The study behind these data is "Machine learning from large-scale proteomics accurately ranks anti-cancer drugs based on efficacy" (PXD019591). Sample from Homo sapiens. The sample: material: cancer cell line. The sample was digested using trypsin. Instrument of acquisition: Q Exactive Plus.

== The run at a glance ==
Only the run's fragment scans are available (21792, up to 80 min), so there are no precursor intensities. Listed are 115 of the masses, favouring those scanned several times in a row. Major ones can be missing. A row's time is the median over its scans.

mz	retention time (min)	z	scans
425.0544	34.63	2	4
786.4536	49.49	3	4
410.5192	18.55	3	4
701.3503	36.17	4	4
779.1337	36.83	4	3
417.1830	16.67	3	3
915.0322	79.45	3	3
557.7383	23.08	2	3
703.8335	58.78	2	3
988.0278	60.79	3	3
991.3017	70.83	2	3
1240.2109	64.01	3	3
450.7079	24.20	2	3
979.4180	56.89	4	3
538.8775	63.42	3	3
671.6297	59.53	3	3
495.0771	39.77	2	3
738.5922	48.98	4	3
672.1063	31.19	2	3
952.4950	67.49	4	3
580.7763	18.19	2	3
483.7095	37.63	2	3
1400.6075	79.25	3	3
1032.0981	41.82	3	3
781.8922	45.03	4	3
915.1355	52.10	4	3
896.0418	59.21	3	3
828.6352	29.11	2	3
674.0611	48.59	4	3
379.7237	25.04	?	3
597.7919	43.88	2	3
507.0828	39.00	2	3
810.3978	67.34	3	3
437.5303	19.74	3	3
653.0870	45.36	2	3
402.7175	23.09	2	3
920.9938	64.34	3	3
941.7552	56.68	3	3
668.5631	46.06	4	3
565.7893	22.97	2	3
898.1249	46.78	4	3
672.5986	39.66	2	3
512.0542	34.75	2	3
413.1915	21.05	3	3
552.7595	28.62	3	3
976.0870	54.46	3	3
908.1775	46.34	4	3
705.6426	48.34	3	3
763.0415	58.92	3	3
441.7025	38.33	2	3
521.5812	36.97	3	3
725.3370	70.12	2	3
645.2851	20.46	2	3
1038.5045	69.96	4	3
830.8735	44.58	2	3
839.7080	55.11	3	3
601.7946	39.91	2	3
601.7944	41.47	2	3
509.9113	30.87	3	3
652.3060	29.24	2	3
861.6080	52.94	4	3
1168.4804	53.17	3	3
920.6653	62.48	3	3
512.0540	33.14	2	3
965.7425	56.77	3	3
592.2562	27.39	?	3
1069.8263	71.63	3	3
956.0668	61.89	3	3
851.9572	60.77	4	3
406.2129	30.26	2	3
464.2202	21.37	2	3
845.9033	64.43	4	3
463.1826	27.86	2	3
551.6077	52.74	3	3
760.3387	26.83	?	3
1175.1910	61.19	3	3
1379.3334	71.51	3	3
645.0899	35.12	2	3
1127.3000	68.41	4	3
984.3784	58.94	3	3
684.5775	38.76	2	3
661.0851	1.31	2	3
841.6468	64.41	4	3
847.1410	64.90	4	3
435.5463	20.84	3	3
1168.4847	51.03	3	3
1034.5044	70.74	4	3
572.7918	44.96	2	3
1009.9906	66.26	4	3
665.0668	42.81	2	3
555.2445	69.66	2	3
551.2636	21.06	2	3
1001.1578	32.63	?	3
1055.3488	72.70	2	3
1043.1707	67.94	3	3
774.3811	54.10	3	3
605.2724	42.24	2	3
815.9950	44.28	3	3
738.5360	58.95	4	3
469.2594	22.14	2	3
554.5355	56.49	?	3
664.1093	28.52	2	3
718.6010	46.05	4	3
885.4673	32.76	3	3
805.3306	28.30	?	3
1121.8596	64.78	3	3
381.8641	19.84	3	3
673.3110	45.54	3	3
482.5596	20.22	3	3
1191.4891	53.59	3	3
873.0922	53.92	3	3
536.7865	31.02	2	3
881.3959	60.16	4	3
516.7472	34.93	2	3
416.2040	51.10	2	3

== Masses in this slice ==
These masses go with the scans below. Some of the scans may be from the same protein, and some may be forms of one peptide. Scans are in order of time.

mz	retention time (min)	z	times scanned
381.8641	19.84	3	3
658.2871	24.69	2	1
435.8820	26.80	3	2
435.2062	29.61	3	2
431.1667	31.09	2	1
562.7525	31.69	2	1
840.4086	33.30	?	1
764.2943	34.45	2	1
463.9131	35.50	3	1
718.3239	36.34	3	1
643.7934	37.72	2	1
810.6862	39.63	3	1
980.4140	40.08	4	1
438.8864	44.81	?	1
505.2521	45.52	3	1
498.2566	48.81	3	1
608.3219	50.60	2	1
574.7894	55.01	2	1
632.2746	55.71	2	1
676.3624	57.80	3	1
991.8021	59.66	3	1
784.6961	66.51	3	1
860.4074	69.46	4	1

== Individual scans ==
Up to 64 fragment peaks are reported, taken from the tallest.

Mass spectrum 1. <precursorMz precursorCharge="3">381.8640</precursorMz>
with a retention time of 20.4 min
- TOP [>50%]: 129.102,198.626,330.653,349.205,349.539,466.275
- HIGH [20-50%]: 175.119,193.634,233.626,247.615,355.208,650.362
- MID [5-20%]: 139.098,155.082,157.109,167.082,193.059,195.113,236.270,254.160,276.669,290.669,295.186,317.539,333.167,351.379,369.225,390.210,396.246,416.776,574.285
Suggested sequence: RRT(ph)PSPPPR (prob. 98%)
Protein: Serine/arginine repetitive matrix protein 1 (SRRM1, Q8IYB3)
Peak labels:
175.119: y1
369.225: y3
466.275: y4
650.362: y6
157.109: b2²⁺
247.615: b3²⁺
254.160: y2-H2O
396.246: b3-H3PO4
198.626: b3-H3PO4²⁺
290.669: b5-H3PO4²⁺
330.653: b5-H2O²⁺
349.205: parent-H3PO4³⁺
195.113: internal PP
349.539: parent-H3PO4³⁺ 13C

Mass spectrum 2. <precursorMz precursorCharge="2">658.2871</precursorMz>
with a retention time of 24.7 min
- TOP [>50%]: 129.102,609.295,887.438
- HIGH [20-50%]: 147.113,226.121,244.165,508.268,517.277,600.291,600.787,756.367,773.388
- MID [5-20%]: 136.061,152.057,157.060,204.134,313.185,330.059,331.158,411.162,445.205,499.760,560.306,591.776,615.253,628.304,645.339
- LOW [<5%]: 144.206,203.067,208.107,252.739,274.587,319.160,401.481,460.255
Suggested sequence: SDKNQQGFS(ph)PK (prob. 99%)
Protein: Kinesin-like protein KIF15 (KIF15, Q9NS87)
Peak labels:
147.113: y1
244.165: y2
411.162: y3
615.253: y5
203.067: b2
331.158: b3
445.205: b4
129.102: y1-H2O
313.185: y3-H3PO4
460.255: y4-H3PO4
517.277: y5-H3PO4
645.339: y6-H3PO4
773.388: y7-H3PO4
887.438: y8-H3PO4
508.268: y9-H3PO4²⁺
609.295: parent-H3PO4²⁺

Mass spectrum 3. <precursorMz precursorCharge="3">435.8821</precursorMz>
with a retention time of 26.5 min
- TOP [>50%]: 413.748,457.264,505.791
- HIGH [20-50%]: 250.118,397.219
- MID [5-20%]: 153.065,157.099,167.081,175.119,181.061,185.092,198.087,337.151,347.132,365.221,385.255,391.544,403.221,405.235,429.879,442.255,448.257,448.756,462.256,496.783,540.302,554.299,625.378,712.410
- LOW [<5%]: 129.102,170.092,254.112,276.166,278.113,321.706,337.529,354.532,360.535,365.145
Suggested sequence: QS(ph)PSPSTRPIR (prob. 98%)
Protein: Serine/arginine repetitive matrix protein 1 (SRRM1, Q8IYB3)
Peak labels:
175.119: y1
385.255: y3
321.706: y5²⁺
365.221: y6²⁺
413.748: y7²⁺
457.264: y8²⁺
505.791: y9²⁺
337.529: y9³⁺
625.378: y5-NH3
712.410: y6-NH3
405.235: y7-NH3²⁺
448.257: y8-H2O²⁺
496.783: y9-H2O²⁺
540.302: y10-H3PO4²⁺
198.087: b2-H3PO4
403.221: parent-H3PO4³⁺
429.879: parent-H2O³⁺
157.099: internal PS-CO
167.081: internal PS-H2O
185.092: internal PS

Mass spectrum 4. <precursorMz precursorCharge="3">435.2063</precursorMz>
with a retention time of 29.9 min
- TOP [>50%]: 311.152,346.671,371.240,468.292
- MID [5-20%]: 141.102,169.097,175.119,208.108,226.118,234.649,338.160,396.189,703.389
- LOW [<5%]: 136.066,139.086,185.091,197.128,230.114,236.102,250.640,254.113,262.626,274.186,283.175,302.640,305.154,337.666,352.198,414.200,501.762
Suggested sequence: APQTSSS(ph)PPPVR (prob. 40%) / APQTSS(ph)SPPPVR (prob. 25%) / APQTS(ph)SSPPPVR (prob. 20%) / APQT(ph)SSSPPPVR (prob. 10%)
These differ only in where the modification sits.
Protein: Serine/arginine repetitive matrix protein 1 (SRRM1, Q8IYB3)
Peak labels for the leading candidate:
175.119: y1
274.186: y2
371.240: y3
468.292: y4
234.649: y4²⁺
283.175: y5²⁺
169.097: b2
141.102: a2
197.128: internal PV
226.118: internal PQ
230.114: internal QT
414.200: internal PQTS

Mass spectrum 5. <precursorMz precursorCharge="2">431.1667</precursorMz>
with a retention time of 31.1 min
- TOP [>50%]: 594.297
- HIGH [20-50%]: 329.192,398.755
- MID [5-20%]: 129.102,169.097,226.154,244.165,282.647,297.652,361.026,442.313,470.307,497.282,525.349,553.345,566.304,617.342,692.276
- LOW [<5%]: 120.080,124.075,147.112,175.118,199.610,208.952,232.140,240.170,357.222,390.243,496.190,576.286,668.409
Suggested sequence: VS(ph)VS(ph)PGR (prob. 90%)
Protein: Serine/arginine repetitive matrix protein 1 (SRRM1, Q8IYB3)
Peak labels:
175.118: y1
232.140: y2
329.192: y3
496.190: y4
199.610: y4-H3PO4²⁺
497.282: y5-H3PO4
169.097: b2-H3PO4

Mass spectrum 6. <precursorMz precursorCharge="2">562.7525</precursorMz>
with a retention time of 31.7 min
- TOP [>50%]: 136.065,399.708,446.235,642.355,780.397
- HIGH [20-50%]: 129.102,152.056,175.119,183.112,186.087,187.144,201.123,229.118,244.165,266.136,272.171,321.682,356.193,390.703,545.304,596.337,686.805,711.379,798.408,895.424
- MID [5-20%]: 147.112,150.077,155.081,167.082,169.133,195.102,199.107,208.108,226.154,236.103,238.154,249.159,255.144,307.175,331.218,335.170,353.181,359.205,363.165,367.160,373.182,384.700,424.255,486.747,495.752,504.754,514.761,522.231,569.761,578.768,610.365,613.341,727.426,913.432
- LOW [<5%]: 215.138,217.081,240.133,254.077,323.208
Suggested sequence: LDSS(ph)PVSSPR (prob. 99%)
Protein: Zinc finger C3H1 domain-containing protein (ZFC3H1, O60293)
Peak labels:
175.119: y1
272.171: y2
359.205: y3
446.235: y4
545.304: y5
642.355: y6
321.682: y6²⁺
229.118: b2
255.144: y2-NH3
711.379: y7-H3PO4
356.193: y7-H3PO4²⁺
798.408: y8-H3PO4
399.708: y8-H3PO4²⁺
913.432: y9-H3PO4
201.123: a2

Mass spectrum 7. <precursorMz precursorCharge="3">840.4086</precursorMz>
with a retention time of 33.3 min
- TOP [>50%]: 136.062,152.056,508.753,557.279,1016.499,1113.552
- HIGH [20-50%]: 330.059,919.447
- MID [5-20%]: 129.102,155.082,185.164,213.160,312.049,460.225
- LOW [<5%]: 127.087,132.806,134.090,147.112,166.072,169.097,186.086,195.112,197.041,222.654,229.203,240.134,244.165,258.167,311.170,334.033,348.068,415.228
Suggested sequence: VLGQS(ph)SSKPAAAATGPPPGNTSSTQK (prob. 20%) / VLGQSSS(ph)KPAAAATGPPPGNTSSTQK (prob. 15%) / VLGQSS(ph)SKPAAAATGPPPGNTSSTQK (prob. 15%) / VLGQSSSKPAAAAT(ph)GPPPGNTSSTQK (prob. 10%)
These differ only in where the modification sits.
Protein: Activity-dependent neuroprotector homeobox protein (ADNP, Q9H2P0), if the peptide is right
Peak labels for the leading candidate:
147.112: y1
919.447: y9
460.225: y9²⁺
1016.499: y10
508.753: y10²⁺
1113.552: y11
557.279: y11²⁺
213.160: b2
129.102: y1-H2O
185.164: a2
127.087: internal GP-CO
155.082: internal GP
169.097: internal PA
186.086: internal GQ
195.112: internal PP
240.134: internal PAA
311.170: internal PAAA

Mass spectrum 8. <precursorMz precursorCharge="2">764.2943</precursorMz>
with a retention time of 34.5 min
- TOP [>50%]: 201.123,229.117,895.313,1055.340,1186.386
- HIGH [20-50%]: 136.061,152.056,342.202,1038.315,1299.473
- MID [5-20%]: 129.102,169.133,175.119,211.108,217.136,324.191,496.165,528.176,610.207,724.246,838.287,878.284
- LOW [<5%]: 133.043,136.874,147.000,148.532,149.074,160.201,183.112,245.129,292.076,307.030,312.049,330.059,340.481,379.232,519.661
Suggested sequence: EVLMC(cam)GNNN(deam)C(cam)C(cam)R (prob. 95%)
Protein: DNA (cytosine-5)-methyltransferase 3A (DNMT3A, Q9Y6K1)
Peak labels:
175.119: y1
610.207: y4
724.246: y5
838.287: y6
895.313: y7
1055.340: y8
528.176: y8²⁺
1186.386: y9
1299.473: y10
229.117: b2
342.202: b3
878.284: y7-NH3
1038.315: y8-NH3
519.661: y8-NH3²⁺
211.108: b2-H2O
324.191: b3-H2O
201.123: a2
217.136: internal LM-CO
245.129: internal LM
292.076: internal MC(cam)
133.043: immonium C(cam)

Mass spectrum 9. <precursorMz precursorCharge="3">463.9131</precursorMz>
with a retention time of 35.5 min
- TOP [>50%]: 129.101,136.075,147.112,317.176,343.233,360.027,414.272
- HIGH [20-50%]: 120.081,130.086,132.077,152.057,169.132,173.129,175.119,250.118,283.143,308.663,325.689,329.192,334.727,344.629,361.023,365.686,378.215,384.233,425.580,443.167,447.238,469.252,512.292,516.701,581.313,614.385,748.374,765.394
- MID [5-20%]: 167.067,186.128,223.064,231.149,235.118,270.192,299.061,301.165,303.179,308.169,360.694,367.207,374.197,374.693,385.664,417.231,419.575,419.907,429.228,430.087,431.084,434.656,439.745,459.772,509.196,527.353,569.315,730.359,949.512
Suggested sequence: RLNQS(ph)PSLAPVK (prob. 99%)
Protein: Activity-dependent neuroprotector homeobox protein (ADNP, Q9H2P0)
Peak labels:
147.112: y1
343.233: y3
414.272: y4
527.353: y5
614.385: y6
270.192: b2
384.233: b3
512.292: b4
129.101: y1-H2O
130.086: y1-NH3
367.207: b3-NH3
581.313: b5-H3PO4
765.394: b7-H3PO4
439.745: b8-H3PO4²⁺
949.512: b9-H3PO4

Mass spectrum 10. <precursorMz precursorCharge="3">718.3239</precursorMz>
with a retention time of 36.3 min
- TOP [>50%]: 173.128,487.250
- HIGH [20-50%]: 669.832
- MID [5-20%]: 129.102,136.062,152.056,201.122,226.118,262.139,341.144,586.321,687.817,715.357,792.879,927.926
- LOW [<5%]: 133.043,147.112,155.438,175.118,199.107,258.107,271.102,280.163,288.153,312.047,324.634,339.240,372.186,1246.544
Suggested sequence: SLSNS(ph)PIKGADC(cam)QEVPQDK (prob. 95%)
Protein: Transcriptional regulator ATRX (ATRX, P46100)
Peak labels:
147.112: y1
262.139: y2
487.250: y4
586.321: y5
715.357: y6
1246.544: y11
687.817: y12²⁺
792.879: y14²⁺
201.122: b2
288.153: b3
129.102: y1-H2O
372.186: y3-H2O
927.926: y17-H3PO4²⁺
173.128: a2
226.118: internal PQ
258.107: internal QE
339.240: internal PIK
341.144: internal PQD
133.043: immonium C(cam)

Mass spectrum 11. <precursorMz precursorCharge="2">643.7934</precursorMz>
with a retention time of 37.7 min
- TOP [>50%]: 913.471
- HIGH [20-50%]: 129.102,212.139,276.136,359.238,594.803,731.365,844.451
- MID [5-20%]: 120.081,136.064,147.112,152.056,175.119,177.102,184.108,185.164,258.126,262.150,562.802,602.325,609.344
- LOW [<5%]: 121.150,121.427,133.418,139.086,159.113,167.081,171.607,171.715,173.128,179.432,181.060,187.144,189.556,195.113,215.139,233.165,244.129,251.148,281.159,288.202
Suggested sequence: M(ox)KS(ph)LEQDALR (prob. 99%)
Protein: Protein scribble homolog (SCRIB, Q14160)
Peak labels:
175.119: y1
288.202: y2
359.238: y3
602.325: y5
731.365: y6
844.451: y7
276.136: b2
913.471: y8-H3PO4
212.139: b2-CH4SO
258.126: b2-H2O
594.803: parent-H3PO4²⁺

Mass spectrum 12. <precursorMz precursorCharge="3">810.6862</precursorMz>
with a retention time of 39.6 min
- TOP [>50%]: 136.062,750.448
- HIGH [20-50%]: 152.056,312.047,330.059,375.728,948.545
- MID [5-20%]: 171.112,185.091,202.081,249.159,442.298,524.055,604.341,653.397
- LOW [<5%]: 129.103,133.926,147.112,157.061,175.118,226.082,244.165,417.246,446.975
Suggested sequence: SNSQSDSHDEEVS(ph)PTPPNPVVK (prob. 75%)
Protein: cAMP-dependent protein kinase type I-beta regulatory subunit (PRKAR1B, P31321), if the peptide is right
Peak labels:
147.112: y1
442.298: y4
653.397: y6
750.448: y7
375.728: y7²⁺
948.545: y9
202.081: b2
129.103: y1-H2O
417.246: y8-H2O²⁺
604.341: internal PPNPVV

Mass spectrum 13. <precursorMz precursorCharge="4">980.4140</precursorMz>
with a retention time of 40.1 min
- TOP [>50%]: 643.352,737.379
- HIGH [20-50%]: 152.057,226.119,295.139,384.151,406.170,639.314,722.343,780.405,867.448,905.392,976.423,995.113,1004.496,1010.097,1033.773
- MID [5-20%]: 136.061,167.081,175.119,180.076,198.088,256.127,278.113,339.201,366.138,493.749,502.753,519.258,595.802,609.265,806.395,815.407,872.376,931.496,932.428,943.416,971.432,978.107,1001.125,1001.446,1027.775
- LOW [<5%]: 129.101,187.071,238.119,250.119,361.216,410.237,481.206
Suggested sequence: ADQS(ph)PQIATTLDDC(cam)QQSDHSS(ph)PVSSVHSHPGQSVR (prob. 75%) / ADQS(ph)PQIATTLDDC(cam)QQSDHS(ph)SPVSSVHSHPGQSVR (prob. 15%)
These differ only in where the modification sits.
Protein: Histone acetyltransferase KAT6B (KAT6B, Q8WYB5)
Peak labels for the leading candidate:
175.119: y1
361.216: y3
643.352: y6
780.405: y7
867.448: y8
1004.496: y9
502.753: y9²⁺
595.802: y11²⁺
639.314: y12²⁺
737.379: y14²⁺
976.423: y26³⁺
1010.097: y27³⁺
1033.773: y28³⁺
187.071: b2
493.749: y9-H2O²⁺
815.407: y16-H3PO4²⁺
384.151: b4-H3PO4
481.206: b5-H3PO4
609.265: b6-H3PO4
722.343: b7-H3PO4
226.119: internal PQ
339.201: internal PQI
410.237: internal PQIA

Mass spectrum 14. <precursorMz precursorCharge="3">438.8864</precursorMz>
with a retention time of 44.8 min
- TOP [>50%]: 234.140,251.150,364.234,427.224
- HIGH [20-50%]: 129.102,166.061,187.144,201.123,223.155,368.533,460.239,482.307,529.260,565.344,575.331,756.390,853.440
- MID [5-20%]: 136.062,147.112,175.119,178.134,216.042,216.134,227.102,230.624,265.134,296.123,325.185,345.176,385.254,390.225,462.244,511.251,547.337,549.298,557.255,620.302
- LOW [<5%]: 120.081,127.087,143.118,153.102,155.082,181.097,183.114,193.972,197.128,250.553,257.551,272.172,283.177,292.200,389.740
Suggested sequence: IHIPGGLS(ph)PESK (prob. 99%)
Protein: Selenocysteine-specific elongation factor (EEFSEC, P57772)
Peak labels:
147.112: y1
460.239: y4
230.624: y4²⁺
251.150: b2
364.234: b3
575.331: b6
129.102: y1-H2O
216.134: y2-H2O
345.176: y3-H2O
529.260: y5-H3PO4
265.134: y5-H3PO4²⁺
756.390: y8-H3PO4
853.440: y9-H3PO4
427.224: y9-H3PO4²⁺
223.155: a2
547.337: a6
127.087: internal PG-CO
155.082: internal PG
227.102: internal PE
325.185: internal IPGG

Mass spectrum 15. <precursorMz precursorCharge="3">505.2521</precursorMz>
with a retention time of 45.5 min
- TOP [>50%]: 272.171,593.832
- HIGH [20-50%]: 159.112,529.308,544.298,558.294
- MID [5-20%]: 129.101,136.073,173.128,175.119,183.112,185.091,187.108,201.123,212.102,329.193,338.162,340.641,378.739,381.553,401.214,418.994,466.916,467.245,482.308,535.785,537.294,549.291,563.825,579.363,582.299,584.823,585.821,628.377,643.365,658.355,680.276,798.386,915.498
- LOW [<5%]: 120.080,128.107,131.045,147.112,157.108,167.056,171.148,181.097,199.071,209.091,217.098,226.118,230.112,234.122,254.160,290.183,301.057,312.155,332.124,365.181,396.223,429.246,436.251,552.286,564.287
Suggested sequence: not identified

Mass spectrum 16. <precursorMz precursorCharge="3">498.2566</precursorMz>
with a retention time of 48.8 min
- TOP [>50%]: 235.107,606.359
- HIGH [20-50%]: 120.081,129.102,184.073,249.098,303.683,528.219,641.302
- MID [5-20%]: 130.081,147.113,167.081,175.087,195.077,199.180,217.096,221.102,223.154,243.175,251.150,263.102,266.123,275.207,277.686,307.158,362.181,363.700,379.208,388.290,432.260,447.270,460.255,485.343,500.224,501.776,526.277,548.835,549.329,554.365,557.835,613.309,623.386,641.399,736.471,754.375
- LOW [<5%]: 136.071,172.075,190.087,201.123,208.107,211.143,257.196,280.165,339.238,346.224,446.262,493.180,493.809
Suggested sequence: DFQHLISS(ph)PLKK (prob. 95%)
Protein: Transcription termination factor 1 (TTF1, Q15361)
Peak labels:
147.113: y1
275.207: y2
388.290: y3
485.343: y4
243.175: y4²⁺
263.102: b2
528.219: b4
641.302: b5
129.102: y1-H2O
257.196: y2-H2O
554.365: y5-H3PO4
277.686: y5-H3PO4²⁺
641.399: y6-H3PO4
235.107: a2
500.224: a4
613.309: a5
339.238: internal PLK
379.208: internal QHL
526.277: internal FQHL
120.081: immonium F

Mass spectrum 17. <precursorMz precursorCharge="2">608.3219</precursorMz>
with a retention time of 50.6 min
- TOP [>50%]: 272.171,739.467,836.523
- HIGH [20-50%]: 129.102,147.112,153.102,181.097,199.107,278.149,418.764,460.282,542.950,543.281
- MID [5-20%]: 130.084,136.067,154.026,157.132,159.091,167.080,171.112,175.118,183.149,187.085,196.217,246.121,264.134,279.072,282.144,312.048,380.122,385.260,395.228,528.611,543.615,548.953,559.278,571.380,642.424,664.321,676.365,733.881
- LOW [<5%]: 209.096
Suggested sequence: TPT(ph)PPAPTLLK (prob. 60%) / T(ph)PTPPAPTLLK (prob. 40%)
These differ only in where the modification sits.
Protein: Nuclear receptor coactivator 6 (NCOA6, Q14686)
Peak labels for the leading candidate:
147.112: y1
571.380: y5
642.424: y6
739.467: y7
836.523: y8
418.764: y8²⁺
199.107: b2
380.122: b3
129.102: y1-H2O
130.084: y1-NH3
460.282: y9-H3PO4²⁺
181.097: b2-H2O
282.144: b3-H3PO4
171.112: a2
279.072: internal PT(ph)

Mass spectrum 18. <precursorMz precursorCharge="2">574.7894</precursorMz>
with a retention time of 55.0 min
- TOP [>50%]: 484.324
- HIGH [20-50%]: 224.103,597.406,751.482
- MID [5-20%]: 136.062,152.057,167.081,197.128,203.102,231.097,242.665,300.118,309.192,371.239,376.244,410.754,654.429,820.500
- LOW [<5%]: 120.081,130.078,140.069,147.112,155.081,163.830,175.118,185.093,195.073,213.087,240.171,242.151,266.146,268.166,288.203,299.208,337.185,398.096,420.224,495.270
Suggested sequence: TES(ph)PGIPVRI (prob. 99%)
Protein: Zinc finger protein 362 (ZNF362, Q5T0B9)
Peak labels:
288.203: y2
484.324: y4
597.406: y5
299.208: y5²⁺
654.429: y6
751.482: y7
376.244: y7²⁺
231.097: b2
398.096: b3
820.500: y8-H3PO4
410.754: y8-H3PO4²⁺
213.087: b2-H2O
300.118: b3-H3PO4
203.102: a2
155.081: internal PG
197.128: internal PV
268.166: internal PGI

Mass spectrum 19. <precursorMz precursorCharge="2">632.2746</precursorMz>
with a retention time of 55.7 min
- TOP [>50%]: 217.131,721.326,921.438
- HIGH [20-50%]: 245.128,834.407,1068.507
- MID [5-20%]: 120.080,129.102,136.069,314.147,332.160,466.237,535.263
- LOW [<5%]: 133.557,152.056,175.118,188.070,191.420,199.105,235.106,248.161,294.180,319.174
Suggested sequence: PFSLGES(ph)FGSR (prob. 98%)
Protein: ADP-ribosylation factor GTPase-activating protein 2 (ARFGAP2, Q8N6H7)
Peak labels:
175.118: y1
319.174: y3
466.237: y4
245.128: b2
332.160: b3
535.263: y5-H3PO4
721.326: y7-H3PO4
834.407: y8-H3PO4
921.438: y9-H3PO4
1068.507: y10-H3PO4
314.147: b3-H2O
217.131: a2
235.106: internal FS
120.080: immonium F

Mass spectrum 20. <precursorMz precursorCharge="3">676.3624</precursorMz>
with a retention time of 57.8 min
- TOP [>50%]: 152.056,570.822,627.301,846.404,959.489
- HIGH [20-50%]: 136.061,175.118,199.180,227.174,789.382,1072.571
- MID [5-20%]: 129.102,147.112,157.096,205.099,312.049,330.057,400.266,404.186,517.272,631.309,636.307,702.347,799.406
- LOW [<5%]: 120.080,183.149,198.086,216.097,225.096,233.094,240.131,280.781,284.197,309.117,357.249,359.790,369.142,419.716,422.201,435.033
Suggested sequence: LLIADDNTVIIGSANINDR (prob. 99%)
Protein: Phospholipase D1 (PLD1, Q13393)
Peak labels:
175.118: y1
404.186: y3
517.272: y4
631.309: y5
702.347: y6
789.382: y7
846.404: y8
959.489: y9
1072.571: y10
227.174: b2
199.180: a2
198.086: internal NT-H2O
216.097: internal NT
284.197: internal IIG

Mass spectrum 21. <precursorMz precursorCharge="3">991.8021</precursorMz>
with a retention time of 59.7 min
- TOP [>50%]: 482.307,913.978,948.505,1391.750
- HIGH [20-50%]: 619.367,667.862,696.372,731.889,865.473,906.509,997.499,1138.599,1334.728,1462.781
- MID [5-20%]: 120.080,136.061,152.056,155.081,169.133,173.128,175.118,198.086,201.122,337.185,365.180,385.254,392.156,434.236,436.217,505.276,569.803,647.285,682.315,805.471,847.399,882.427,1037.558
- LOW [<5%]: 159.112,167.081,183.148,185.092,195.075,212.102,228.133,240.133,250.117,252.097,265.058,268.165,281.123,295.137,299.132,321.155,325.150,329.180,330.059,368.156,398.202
Suggested sequence: TVQS(ph)PNSSVPS(ph)PGLAGPVTMTSVHPPIR (prob. 85%) / TVQSPNS(ph)SVPS(ph)PGLAGPVTMTSVHPPIR (prob. 10%) / TVQSPNSS(ph)VPS(ph)PGLAGPVTMTSVHPPIR (prob. 5%)
These differ only in where the modification sits.
Protein: Transcription intermediary factor 1-alpha (TRIM24, O15164)
Peak labels for the leading candidate:
175.118: y1
385.254: y3
482.307: y4
619.367: y5
805.471: y7
906.509: y8
1037.558: y9
1138.599: y10
569.803: y10²⁺
1334.728: y12
667.862: y12²⁺
1391.750: y13
696.372: y13²⁺
1462.781: y14
731.889: y14²⁺
865.473: y17²⁺
997.499: y19²⁺
201.122: b2
329.180: b3
948.505: y19-H3PO4²⁺
398.202: b4-H3PO4
882.427: b9-H3PO4
173.128: a2
155.081: internal PG
212.102: internal PN
228.133: internal VQ
265.058: internal S(ph)P
268.165: internal PGL
281.123: internal PNS-H2O
299.132: internal PNS

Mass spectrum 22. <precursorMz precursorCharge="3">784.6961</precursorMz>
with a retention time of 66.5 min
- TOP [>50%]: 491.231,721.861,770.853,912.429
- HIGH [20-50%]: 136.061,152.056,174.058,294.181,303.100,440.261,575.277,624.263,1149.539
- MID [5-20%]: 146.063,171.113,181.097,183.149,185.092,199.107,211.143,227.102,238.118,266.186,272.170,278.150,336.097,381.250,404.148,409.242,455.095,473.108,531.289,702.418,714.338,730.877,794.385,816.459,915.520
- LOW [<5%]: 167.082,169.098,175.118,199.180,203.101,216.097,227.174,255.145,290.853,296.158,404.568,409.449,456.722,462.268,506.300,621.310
Suggested sequence: (ac)-METPTPLPPVPAS(ph)PTC(cam)NPAPR (prob. 99%)
Protein: Zinc finger and BTB domain-containing protein 9 (ZBTB9, Q96C00)
Peak labels:
175.118: y1
272.170: y2
440.261: y4
714.338: y6
912.429: y8
456.722: y8²⁺
624.263: y11²⁺
770.853: y14²⁺
174.058: b1
303.100: b2
404.148: b3
255.145: y2-NH3
491.231: y9-H3PO4²⁺
1149.539: y11-H3PO4
575.277: y11-H3PO4²⁺
721.861: y14-H3PO4²⁺
794.385: b7-H2O
146.063: a1
169.098: internal PA
171.113: internal TP-CO
181.097: internal TP-H2O
183.149: internal PL-CO
199.107: internal TP
211.143: internal PL
278.150: internal PTP-H2O
294.181: internal PPV
296.158: internal PTP
336.097: internal PAS(ph)
409.242: internal PTPL
462.268: internal PPVPA
506.300: internal PTPLP

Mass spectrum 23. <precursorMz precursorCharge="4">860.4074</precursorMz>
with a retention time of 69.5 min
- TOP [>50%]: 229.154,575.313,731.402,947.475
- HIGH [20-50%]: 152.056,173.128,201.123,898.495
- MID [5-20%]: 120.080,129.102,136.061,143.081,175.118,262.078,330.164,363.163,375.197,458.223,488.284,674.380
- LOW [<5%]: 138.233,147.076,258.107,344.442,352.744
Suggested sequence: SLEQYDQVLDGAHGAS(ph)LTDLANLSEGVSLAER (prob. 50%) / SLEQYDQVLDGAHGASLT(ph)DLANLSEGVSLAER (prob. 20%) / SLEQY(ph)DQVLDGAHGASLTDLANLSEGVSLAER (prob. 20%)
These differ only in where the modification sits.
Protein: Epidermal growth factor receptor substrate 15-like 1 (EPS15L1, Q9UBC2)
Peak labels for the leading candidate:
175.118: y1
375.197: y3
488.284: y4
575.313: y5
674.380: y6
731.402: y7
947.475: y9
201.123: b2
330.164: b3
458.223: b4
173.128: a2
258.107: internal EQ

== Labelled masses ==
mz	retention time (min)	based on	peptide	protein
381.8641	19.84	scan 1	RRT(ph)PSPPPR	SRRM1
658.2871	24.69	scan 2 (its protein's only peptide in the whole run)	SDKNQQGFS(ph)PK	KIF15 (rests on one peptide)
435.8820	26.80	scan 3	QS(ph)PSPSTRPIR	SRRM1
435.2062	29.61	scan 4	APQTSSS(ph)PPPVR (site uncertain)	SRRM1
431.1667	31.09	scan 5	VS(ph)VS(ph)PGR	SRRM1
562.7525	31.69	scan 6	LDSS(ph)PVSSPR	ZFC3H1
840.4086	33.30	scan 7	VLGQS(ph)SSKPAAAATGPPPGNTSSTQK (only a guess)	ADNP, if the peptide is right
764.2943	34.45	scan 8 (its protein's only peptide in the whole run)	EVLMC(cam)GNNN(deam)C(cam)C(cam)R	DNMT3A (rests on one peptide)
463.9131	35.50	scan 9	RLNQS(ph)PSLAPVK	ADNP
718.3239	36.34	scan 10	SLSNS(ph)PIKGADC(cam)QEVPQDK	ATRX
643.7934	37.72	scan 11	M(ox)KS(ph)LEQDALR	SCRIB
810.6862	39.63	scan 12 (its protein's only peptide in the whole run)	SNSQSDSHDEEVS(ph)PTPPNPVVK (uncertain)	PRKAR1B, if the peptide is right (rests on one peptide)
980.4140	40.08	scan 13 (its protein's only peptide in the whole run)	ADQS(ph)PQIATTLDDC(cam)QQSDHSS(ph)PVSSVHSHPGQSVR (site uncertain)	KAT6B (rests on one peptide)
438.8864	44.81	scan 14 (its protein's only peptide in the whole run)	IHIPGGLS(ph)PESK	EEFSEC (rests on one peptide)
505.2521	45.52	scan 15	unlabelled	-
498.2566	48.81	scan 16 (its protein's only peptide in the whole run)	DFQHLISS(ph)PLKK	TTF1 (rests on one peptide)
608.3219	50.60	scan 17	TPT(ph)PPAPTLLK (site uncertain)	NCOA6
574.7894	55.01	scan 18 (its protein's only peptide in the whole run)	TES(ph)PGIPVRI	ZNF362 (rests on one peptide)
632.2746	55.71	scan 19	PFSLGES(ph)FGSR	ARFGAP2
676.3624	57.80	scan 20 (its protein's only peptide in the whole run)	LLIADDNTVIIGSANINDR	PLD1 (rests on one peptide)
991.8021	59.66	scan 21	TVQS(ph)PNSSVPS(ph)PGLAGPVTMTSVHPPIR (site uncertain)	TRIM24
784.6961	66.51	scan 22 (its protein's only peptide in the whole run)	(ac)-METPTPLPPVPAS(ph)PTC(cam)NPAPR	ZBTB9 (rests on one peptide)
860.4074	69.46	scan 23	SLEQYDQVLDGAHGAS(ph)LTDLANLSEGVSLAER (site uncertain)	EPS15L1

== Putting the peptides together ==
- Scans 1, 3, 4 and 5: 4 peptides of Serine/arginine repetitive matrix protein 1 (SRRM1, Q8IYB3). These scans cover residues 428-434, 579-587, 690-701 and 712-722 of its 904 residues.